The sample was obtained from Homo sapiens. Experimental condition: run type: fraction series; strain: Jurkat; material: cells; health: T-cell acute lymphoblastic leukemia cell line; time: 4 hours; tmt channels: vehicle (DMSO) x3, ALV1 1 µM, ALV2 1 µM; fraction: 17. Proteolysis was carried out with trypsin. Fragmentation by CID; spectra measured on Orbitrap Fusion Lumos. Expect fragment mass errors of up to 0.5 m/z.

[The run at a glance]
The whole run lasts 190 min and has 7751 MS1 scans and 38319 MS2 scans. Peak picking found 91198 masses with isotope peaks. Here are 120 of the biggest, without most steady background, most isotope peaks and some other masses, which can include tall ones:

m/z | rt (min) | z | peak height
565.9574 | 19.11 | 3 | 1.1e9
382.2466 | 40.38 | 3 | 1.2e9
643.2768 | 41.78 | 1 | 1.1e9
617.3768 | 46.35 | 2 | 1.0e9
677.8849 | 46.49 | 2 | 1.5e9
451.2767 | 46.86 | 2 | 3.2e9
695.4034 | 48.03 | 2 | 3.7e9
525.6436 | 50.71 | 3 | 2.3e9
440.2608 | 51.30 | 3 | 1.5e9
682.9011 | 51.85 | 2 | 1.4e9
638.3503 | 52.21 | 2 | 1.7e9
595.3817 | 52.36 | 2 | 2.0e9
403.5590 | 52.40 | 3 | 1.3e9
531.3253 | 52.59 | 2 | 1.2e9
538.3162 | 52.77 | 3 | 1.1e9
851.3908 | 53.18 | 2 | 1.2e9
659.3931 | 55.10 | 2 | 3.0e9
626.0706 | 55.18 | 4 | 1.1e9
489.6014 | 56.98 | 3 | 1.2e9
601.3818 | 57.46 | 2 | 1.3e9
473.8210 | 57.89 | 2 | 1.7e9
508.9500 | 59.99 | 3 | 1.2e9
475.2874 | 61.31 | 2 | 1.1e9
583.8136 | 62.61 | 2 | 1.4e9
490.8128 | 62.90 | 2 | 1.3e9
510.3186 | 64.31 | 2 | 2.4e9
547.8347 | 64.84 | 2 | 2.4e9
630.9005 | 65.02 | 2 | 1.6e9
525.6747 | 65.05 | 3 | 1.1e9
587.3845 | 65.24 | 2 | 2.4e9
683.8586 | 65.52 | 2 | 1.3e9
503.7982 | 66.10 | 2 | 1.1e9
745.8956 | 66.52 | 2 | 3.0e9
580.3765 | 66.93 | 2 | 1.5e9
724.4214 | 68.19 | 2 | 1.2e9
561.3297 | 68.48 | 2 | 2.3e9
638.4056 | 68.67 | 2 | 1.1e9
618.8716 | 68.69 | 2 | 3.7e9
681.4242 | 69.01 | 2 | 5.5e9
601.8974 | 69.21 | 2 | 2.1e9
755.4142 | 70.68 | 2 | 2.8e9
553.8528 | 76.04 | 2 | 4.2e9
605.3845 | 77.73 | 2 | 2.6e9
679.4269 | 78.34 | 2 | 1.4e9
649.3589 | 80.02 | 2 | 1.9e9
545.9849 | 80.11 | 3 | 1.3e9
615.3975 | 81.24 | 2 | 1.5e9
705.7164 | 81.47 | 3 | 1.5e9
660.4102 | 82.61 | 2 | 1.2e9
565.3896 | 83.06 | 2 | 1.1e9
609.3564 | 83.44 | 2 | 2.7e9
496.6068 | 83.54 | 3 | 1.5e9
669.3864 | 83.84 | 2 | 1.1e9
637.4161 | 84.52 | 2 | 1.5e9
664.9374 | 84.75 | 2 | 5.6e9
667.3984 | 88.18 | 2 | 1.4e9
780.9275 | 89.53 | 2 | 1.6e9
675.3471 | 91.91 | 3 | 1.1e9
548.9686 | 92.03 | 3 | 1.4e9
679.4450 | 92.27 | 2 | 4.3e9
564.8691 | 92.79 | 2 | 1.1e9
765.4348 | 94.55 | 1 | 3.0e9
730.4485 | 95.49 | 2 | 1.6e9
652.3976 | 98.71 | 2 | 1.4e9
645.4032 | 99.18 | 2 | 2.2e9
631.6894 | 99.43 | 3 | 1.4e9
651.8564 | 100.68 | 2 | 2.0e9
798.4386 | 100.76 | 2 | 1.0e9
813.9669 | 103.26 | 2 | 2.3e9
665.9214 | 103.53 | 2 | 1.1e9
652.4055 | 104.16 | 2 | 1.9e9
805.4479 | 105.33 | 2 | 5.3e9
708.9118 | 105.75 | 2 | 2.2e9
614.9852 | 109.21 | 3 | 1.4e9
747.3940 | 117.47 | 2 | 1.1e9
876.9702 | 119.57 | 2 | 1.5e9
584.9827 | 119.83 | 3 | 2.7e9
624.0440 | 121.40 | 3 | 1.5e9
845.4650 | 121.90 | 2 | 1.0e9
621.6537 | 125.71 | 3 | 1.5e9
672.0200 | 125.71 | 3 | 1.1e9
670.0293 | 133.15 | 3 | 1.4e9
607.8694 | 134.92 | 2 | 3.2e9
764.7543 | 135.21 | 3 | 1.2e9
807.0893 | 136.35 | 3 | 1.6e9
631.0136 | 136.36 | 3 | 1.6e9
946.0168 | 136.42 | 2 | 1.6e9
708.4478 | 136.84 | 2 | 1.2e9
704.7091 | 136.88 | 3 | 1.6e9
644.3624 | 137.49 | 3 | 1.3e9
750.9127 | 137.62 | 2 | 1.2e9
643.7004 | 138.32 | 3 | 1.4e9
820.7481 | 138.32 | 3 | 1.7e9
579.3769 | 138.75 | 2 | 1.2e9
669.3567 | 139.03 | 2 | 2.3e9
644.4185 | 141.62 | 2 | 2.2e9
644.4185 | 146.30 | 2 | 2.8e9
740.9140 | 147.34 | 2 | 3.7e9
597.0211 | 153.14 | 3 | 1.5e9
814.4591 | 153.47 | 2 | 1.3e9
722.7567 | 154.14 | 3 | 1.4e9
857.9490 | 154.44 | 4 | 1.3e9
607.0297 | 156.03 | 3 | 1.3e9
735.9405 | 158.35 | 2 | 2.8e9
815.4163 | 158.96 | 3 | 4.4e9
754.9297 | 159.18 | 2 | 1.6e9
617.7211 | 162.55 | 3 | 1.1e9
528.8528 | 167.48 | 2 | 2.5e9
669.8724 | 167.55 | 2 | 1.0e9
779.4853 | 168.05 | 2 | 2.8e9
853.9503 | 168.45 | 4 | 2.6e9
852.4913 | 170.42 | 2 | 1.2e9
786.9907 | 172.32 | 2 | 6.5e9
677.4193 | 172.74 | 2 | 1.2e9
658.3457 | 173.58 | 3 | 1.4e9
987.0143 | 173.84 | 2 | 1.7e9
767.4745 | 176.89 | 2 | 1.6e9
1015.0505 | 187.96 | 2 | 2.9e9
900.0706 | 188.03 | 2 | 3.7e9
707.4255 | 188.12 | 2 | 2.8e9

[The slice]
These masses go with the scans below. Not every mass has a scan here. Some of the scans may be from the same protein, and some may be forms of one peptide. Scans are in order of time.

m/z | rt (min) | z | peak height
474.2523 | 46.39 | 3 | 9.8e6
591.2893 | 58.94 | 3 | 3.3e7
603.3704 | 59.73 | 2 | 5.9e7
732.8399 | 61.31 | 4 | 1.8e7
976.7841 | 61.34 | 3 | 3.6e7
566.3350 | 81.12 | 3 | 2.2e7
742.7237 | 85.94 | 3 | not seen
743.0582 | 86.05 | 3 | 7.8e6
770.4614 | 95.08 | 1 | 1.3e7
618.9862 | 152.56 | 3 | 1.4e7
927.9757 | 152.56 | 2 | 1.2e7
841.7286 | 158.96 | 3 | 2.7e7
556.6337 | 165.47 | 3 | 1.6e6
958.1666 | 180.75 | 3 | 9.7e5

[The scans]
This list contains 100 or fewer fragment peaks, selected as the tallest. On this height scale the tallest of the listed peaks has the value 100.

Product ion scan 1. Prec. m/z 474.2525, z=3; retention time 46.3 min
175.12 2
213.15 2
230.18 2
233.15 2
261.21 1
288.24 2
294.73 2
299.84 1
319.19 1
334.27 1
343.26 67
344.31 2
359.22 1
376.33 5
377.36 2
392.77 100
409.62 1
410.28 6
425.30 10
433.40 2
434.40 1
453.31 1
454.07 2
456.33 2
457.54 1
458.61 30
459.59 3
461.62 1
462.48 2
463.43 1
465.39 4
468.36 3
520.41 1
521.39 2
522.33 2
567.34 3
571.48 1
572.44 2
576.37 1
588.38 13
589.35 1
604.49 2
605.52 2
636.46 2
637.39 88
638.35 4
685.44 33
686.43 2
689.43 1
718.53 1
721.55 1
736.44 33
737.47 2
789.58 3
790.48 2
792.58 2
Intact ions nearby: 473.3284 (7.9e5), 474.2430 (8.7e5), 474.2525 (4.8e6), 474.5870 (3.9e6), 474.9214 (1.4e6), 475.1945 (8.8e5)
Assignments:
288.24	y2
294.73	y4^2
343.26	y5^2
392.77	y6^2
425.30	y3
468.36	prec-H2O^3
522.33	b2
567.34	b7^2
588.38	y4
589.35	y4+i
637.39	b3
638.35	b3+i
685.44	y5
686.43	y5+i
736.44	b4
737.47	b4+i
Assignment: (tmt)-EYDVPYHIR (secure)

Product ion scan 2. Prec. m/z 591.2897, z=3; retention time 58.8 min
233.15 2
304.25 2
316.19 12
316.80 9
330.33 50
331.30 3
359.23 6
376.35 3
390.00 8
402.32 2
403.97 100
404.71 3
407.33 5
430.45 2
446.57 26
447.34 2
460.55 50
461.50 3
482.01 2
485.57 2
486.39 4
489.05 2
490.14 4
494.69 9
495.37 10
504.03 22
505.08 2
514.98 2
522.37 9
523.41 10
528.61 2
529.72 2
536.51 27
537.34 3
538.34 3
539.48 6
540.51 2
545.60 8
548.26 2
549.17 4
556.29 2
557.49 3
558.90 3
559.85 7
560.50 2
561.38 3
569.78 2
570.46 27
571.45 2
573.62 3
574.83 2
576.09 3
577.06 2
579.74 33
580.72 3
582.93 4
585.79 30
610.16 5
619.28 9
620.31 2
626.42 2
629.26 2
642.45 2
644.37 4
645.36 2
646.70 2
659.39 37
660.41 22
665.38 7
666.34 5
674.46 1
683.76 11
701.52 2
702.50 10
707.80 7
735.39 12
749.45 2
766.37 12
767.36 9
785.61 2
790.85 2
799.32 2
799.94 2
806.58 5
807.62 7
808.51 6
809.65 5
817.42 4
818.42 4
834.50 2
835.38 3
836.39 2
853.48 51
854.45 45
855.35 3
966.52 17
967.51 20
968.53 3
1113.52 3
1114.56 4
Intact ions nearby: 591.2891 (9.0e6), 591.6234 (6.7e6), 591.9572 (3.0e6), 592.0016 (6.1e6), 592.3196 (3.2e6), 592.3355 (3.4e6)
Assignments:
330.33	b3^2
359.23	b1
403.97	b4^2
407.33	y3
460.55	b5^2
504.03	b6^2
522.37	b2
536.51	y4
537.34	y4+i
545.60	b7-H2O^2
557.49	y9^2
619.28	b8^2
659.39	b3
665.38	y5
683.76	b9^2
766.37	y6
806.58	b4
853.48	y7
966.52	y8
1113.52	y9
Assignment: (tmt)-EYHFISTEEMTR (secure)

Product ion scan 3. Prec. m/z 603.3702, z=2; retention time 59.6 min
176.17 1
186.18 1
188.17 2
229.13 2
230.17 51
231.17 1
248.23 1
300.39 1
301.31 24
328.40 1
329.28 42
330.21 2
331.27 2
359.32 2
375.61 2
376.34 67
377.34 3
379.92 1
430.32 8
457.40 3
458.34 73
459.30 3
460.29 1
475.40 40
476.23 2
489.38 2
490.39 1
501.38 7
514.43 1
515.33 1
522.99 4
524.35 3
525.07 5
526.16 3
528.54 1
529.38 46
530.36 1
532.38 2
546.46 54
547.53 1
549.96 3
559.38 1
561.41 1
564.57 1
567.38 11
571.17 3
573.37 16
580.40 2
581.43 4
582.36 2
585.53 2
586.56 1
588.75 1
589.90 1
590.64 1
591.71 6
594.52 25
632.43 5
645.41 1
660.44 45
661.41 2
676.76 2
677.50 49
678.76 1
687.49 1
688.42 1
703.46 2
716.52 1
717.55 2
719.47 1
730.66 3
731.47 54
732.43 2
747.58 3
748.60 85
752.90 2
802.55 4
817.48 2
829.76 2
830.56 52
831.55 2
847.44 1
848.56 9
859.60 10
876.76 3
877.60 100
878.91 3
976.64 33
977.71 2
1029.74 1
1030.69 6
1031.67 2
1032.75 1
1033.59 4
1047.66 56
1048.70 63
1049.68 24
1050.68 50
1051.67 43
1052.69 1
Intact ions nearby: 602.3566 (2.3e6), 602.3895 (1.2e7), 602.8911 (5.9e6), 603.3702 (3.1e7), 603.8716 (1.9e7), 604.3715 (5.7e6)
Assignments:
301.31	a1
329.28	b1
359.32	y1-NH3
376.34	y1
377.34	y1+i
430.32	a2
457.40	y2-H2O
458.34	b2
459.30	b2+i
475.40	y2
476.23	y2+i
501.38	a3
529.38	b3
530.36	b3+i
546.46	y3
547.53	y3+i
594.52	prec-H2O^2
632.43	a4
660.44	b4
661.41	b4+i
677.50	y4
703.46	a5
731.47	b5
732.43	b5+i
748.60	y5
802.55	a6
830.56	b6
831.55	b6+i
859.60	y6-H2O
877.60	y6
Assignment: (tmt)-VEAMAVK(tmt) (secure)

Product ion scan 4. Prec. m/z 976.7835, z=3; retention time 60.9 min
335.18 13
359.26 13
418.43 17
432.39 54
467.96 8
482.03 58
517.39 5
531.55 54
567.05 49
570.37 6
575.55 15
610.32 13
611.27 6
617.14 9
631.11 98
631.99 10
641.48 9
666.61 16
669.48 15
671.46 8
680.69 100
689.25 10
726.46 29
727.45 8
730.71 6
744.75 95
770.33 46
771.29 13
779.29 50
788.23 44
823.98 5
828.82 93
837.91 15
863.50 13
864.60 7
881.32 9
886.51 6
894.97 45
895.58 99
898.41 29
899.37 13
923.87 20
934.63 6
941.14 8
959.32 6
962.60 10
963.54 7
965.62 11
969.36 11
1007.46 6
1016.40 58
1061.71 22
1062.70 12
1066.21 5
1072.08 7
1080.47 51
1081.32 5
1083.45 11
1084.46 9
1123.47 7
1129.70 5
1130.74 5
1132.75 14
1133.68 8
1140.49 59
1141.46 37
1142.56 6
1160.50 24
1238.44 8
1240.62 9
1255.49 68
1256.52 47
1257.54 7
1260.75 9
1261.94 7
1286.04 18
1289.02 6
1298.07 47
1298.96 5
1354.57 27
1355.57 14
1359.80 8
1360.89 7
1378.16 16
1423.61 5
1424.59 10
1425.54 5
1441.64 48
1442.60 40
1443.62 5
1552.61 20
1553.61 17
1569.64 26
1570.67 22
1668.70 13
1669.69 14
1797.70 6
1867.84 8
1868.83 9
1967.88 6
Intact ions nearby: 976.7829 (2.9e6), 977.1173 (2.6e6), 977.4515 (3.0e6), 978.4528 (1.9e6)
Assignments:
335.18	y2
359.26	b1
432.39	b7^2
482.03	b8^2
531.55	b9^2
567.05	b10^2
570.37	b4
610.32	y4
611.27	y4+i
631.11	b11^2
641.48	a5
669.48	b5
671.46	b12-H2O^2
680.69	b12^2
726.46	b6
727.45	b6+i
744.75	b13^2
770.33	y5
771.29	y5+i
788.23	b14^2
837.91	b15^2
863.50	b7
864.60	b7+i
881.32	y6-NH3
894.97	b16^2
898.41	y6
899.37	y6+i
923.87	b17^2
962.60	b8
963.54	b8+i
969.36	y7
1016.40	b19^2
1061.71	b9
1062.70	b9+i
1080.47	b20^2
1083.45	y8
1084.46	y8+i
1123.47	y9-NH3
1130.74	y20^2
1132.75	b10
1133.68	b10+i
1140.49	y9
1141.46	y9+i
1160.50	b21^2
1238.44	y10-NH3
1255.49	y10
1256.52	y10+i
1260.75	b11
1261.94	b11+i
1286.04	y24^2
1298.07	b23^2
1354.57	y11
1355.57	y11+i
1359.80	b12
1360.89	b12+i
1423.61	y12-H2O
1424.59	y12-NH3
1425.54	y12-NH3+i
1441.64	y12
1442.60	y12+i
1552.61	y13-NH3
1553.61	y13-NH3+i
1569.64	y13
1570.67	y13+i
1668.70	y14
1669.69	y14+i
1867.84	y16
1868.83	y16+i
Assignment: (tmt)-EPGGVGHVVAQVQSVDGNAQC(cam)C(cam)DC(cam)R (secure)

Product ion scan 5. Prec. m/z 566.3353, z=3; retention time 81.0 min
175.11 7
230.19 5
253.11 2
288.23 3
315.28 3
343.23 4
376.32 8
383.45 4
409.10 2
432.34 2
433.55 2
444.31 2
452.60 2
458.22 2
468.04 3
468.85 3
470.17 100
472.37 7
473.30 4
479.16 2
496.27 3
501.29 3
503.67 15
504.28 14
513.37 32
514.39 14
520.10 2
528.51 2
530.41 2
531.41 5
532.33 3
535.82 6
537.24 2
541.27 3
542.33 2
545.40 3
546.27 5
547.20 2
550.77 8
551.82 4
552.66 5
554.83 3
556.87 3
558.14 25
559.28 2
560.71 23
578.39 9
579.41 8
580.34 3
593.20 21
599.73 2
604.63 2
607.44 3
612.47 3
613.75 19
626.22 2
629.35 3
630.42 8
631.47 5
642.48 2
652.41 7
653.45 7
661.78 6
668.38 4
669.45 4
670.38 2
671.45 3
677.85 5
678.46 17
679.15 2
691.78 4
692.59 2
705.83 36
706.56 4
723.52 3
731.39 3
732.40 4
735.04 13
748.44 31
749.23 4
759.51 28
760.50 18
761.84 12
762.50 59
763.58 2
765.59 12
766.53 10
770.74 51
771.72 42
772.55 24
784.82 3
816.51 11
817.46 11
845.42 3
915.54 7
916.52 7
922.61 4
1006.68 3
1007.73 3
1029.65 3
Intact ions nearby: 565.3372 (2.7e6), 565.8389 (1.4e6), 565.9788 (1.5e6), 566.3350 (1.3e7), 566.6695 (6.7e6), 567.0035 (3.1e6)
Assignments:
175.11	y1
288.23	y2
343.23	b1
444.31	a2
470.17	y9^2
472.37	b2
513.37	y5
514.39	y5+i
531.41	a3
560.71	prec-H2O^3
593.20	b9^2
613.75	y12^2
630.42	b4
705.83	b12^2
759.51	b5
760.50	b5+i
761.84	b13^2
765.59	y7-NH3
816.51	b6
915.54	b7
Assignment: (tmt)-LESAEGVLRPGAIR (secure)

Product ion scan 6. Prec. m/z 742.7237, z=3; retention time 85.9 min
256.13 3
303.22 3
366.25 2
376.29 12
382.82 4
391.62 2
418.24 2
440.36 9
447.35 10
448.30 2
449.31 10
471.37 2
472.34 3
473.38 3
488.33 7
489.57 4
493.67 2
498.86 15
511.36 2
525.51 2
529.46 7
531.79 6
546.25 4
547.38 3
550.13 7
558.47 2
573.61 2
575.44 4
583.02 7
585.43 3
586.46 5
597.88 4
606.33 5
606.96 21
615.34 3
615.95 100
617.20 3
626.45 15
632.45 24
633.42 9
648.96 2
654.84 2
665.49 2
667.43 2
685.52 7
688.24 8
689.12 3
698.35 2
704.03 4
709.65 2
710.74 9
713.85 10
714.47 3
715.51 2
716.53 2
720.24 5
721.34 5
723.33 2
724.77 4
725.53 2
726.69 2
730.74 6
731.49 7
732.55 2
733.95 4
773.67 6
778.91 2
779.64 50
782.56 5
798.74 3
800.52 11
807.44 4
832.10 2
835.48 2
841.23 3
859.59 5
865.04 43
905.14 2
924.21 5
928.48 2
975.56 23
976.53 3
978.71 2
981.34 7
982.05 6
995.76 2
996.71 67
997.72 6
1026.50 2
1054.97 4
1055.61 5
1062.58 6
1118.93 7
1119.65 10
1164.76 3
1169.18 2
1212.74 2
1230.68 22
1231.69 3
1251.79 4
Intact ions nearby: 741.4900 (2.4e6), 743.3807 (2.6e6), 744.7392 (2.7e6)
Assignments:
303.22	y2
449.31	b7^2
472.34	y4-NH3
488.33	y10^2
498.86	b8^2
529.46	b3
606.96	y13-H2O^2
615.34	y6-H2O
615.95	y13^2
626.45	b4
633.42	y6
665.49	y14^2
710.74	b13^2
713.85	y15^2
782.56	b6-H2O
800.52	b6
807.44	y8
975.56	y10
976.53	y10+i
996.71	b8
997.72	b8+i
1062.58	y11
1164.76	b10
1230.68	y13
1231.69	y13+i
1251.79	b11
Assignment: (tmt)-VSLPSSPVPASPASSSGADQR (secure)

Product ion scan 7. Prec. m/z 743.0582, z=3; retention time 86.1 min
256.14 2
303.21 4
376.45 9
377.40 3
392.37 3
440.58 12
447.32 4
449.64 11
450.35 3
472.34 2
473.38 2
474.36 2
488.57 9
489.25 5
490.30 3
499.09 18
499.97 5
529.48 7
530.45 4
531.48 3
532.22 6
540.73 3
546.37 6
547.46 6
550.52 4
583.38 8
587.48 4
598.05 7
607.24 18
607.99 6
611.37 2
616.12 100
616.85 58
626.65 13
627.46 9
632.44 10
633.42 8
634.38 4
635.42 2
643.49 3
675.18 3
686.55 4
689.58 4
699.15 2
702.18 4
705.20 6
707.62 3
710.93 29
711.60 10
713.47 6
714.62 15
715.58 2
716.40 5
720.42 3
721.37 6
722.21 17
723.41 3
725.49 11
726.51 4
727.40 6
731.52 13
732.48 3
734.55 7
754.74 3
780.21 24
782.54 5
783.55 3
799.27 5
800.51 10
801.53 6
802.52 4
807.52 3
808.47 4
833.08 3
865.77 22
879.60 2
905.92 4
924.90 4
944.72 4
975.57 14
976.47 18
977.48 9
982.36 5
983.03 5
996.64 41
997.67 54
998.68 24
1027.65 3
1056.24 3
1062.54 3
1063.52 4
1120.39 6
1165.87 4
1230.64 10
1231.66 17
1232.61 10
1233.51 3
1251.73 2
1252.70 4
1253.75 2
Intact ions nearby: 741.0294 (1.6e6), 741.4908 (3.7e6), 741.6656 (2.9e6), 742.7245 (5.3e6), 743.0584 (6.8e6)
Assignments:
303.21	y2
488.57	y10^2
489.25	y4
499.09	b8^2
529.48	b3
546.37	y5
616.12	y13^2
626.65	b11^2
713.47	b5
720.42	y7
782.54	b6-H2O
800.51	b6
801.53	b6+i
879.60	b7-H2O
975.57	y10
996.64	b8
1062.54	y11
1230.64	y13
1251.73	b11
Assignment: (tmt)-VSLPSSPVPASPASSSGADQR isolated at M+1 (secure)

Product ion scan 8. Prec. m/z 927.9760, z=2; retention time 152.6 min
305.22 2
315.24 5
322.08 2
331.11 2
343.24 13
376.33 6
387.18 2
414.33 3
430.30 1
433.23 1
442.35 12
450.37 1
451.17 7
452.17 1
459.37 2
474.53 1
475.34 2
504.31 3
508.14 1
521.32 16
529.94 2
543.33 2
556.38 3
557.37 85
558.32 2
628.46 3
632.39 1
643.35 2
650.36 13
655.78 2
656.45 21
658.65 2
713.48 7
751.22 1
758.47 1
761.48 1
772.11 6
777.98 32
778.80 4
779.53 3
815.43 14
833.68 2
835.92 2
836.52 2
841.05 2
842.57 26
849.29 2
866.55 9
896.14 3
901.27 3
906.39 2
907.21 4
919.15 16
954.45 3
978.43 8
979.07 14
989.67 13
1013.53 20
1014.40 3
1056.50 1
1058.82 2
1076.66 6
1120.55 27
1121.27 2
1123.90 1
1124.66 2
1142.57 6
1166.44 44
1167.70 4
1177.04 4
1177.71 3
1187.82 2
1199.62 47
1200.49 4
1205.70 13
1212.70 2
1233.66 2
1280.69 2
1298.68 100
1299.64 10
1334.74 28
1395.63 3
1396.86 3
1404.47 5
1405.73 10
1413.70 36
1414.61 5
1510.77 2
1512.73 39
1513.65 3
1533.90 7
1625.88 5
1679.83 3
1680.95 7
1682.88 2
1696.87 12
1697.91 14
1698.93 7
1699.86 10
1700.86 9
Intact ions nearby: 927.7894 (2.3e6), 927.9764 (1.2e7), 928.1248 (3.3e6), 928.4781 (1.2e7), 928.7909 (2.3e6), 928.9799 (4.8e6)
Assignments:
305.22	y2-NH3
315.24	a1
343.24	b1
414.33	a2
442.35	b2
504.31	y4-NH3
521.32	y4
557.37	b3
558.32	b3+i
628.46	a4
650.36	y5
656.45	b4
713.48	b5
779.53	y6
842.57	b6
866.55	y7
919.15	prec-H2O^2
989.67	b7
1013.53	y8
1014.40	y8+i
1076.66	b8
1142.57	y9
1177.71	a9
1199.62	y10
1200.49	y10+i
1205.70	b9
1280.69	y11-H2O
1298.68	y11
1299.64	y11+i
1334.74	b10
1395.63	y12-H2O
1405.73	b11
1413.70	y12
1414.61	y12+i
1512.73	y13
1513.65	y13+i
1533.90	b12
1680.95	b13
Assignment: (tmt)-LVDVGEFSEEAQFR (secure)

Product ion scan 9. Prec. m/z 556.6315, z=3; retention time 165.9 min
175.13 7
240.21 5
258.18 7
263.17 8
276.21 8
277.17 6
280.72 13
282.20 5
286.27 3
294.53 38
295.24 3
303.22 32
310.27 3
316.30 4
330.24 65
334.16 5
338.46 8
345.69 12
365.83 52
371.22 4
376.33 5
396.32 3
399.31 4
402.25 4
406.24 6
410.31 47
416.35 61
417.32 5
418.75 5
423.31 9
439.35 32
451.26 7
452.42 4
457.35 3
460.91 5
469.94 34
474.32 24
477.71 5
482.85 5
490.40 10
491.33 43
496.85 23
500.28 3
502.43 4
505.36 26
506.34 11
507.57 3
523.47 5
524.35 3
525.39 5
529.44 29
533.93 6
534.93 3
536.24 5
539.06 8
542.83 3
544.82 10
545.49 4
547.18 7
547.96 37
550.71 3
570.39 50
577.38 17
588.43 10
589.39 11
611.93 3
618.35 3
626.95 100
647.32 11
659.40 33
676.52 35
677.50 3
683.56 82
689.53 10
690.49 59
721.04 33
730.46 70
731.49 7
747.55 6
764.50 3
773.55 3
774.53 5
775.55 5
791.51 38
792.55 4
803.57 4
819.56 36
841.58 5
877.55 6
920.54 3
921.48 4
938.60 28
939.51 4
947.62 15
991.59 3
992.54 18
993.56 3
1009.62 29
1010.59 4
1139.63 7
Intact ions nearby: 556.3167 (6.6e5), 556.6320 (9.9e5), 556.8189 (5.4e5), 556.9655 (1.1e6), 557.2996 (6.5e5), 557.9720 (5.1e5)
Assignments:
175.13	y1
286.27	y2-NH3
303.22	y2
396.32	y6^2
399.31	y3-NH3
416.35	y3
417.32	y3+i
439.35	b6^2
469.94	y7^2
474.32	b2-NH3
491.33	b2
505.36	y8^2
529.44	y4
570.39	b8^2 or b3-H2O
588.43	b3
589.39	y10^2
626.95	b9^2
659.40	b4
676.52	y5
677.50	y5+i
683.56	b10^2
730.46	b5
731.49	b5+i
773.55	y6-H2O
791.51	y6
792.55	y6+i
877.55	b6
938.60	y7
939.51	y7+i
992.54	b7
993.56	b7+i
1009.62	y8
1010.59	y8+i
1139.63	b8
Assignment: (tmt)-M(ox)NPAAFDFLLQR (secure)

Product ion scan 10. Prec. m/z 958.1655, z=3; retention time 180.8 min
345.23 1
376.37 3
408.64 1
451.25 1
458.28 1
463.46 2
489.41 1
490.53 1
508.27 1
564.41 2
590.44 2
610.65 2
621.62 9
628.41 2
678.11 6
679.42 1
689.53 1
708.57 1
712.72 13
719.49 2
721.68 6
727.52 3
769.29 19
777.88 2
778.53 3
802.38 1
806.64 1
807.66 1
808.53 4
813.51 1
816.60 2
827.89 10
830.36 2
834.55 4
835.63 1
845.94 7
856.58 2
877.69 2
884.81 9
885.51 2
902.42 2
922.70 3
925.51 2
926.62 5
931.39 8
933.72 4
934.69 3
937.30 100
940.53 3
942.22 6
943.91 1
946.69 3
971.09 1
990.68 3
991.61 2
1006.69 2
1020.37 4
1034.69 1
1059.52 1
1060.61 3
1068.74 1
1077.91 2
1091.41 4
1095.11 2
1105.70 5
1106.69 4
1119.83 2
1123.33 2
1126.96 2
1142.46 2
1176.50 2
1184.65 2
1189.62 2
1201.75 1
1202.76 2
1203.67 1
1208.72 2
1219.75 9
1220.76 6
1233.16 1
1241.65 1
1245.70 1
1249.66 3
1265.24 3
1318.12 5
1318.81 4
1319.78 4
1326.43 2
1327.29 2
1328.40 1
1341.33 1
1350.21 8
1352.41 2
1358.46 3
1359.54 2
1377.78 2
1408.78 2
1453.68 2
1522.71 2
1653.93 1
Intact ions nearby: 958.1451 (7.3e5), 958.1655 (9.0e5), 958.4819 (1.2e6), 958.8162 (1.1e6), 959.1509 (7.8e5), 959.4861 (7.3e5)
Assignments:
376.37	y1
621.62	b8^2
678.11	b9^2
712.72	b10-H2O^2
719.49	y4
721.68	b10^2
769.29	b11-H2O^2 or b11-NH3^2
827.89	b12^2
834.55	y5
835.63	y5+i
884.81	b13^2
933.72	y6
934.69	y6+i
942.22	b14^2
990.68	y7
991.61	y7+i
1105.70	y8
1106.69	y8+i
1219.75	y9
1220.76	y9+i
1318.81	y10
1319.78	y10+i
Assignment: (tmt)-SQYAHYFDLSLVNN(deam)GVDETLK(tmt) (probable)

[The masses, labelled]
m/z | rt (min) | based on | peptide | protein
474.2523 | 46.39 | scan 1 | (tmt)-EYDVPYHIR | POLE
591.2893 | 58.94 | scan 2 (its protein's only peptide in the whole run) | (tmt)-EYHFISTEEMTR | MPP1 (rests on one peptide)
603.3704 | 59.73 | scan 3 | (tmt)-VEAMAVK(tmt) | ACAP1
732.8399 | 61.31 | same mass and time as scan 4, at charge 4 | (tmt)-EPGGVGHVVAQVQSVDGNAQC(cam)C(cam)DC(cam)R | ACAP1
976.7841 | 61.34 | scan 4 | (tmt)-EPGGVGHVVAQVQSVDGNAQC(cam)C(cam)DC(cam)R | ACAP1
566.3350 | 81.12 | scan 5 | (tmt)-LESAEGVLRPGAIR | POLE
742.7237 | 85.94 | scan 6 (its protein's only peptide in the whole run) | (tmt)-VSLPSSPVPASPASSSGADQR | PHF19 (rests on one peptide)
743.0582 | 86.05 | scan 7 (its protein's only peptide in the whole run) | (tmt)-VSLPSSPVPASPASSSGADQR isolated at M+1 | PHF19 (rests on one peptide)
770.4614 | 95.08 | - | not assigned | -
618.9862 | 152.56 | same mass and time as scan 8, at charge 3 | (tmt)-LVDVGEFSEEAQFR | POLE
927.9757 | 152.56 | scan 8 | (tmt)-LVDVGEFSEEAQFR | POLE
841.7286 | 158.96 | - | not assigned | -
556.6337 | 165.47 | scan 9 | (tmt)-M(ox)NPAAFDFLLQR | POLE
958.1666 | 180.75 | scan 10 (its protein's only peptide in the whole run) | (tmt)-SQYAHYFDLSLVNN(deam)GVDETLK(tmt) | MPP1 (rests on one peptide)

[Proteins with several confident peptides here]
- Scans 1, 5, 8 and 9: 4 peptides of DNA polymerase epsilon catalytic subunit A (POLE, Q07864). These scans cover residues 223-231, 562-573, 1295-1308 and 2132-2145 of its 2286 residues.
- Scans 2 and 10: 2 peptides of 55 kDa erythrocyte membrane protein (MPP1, Q00013). These scans cover residues 330-341 and 424-444 of its 466 residues.
- Scans 3 and 4: 2 peptides of Arf-GAP with coiled-coil, ANK repeat and PH domain-containing protein 1 (ACAP1, Q15027). These scans cover residues 400-424 and 489-495 of its 740 residues.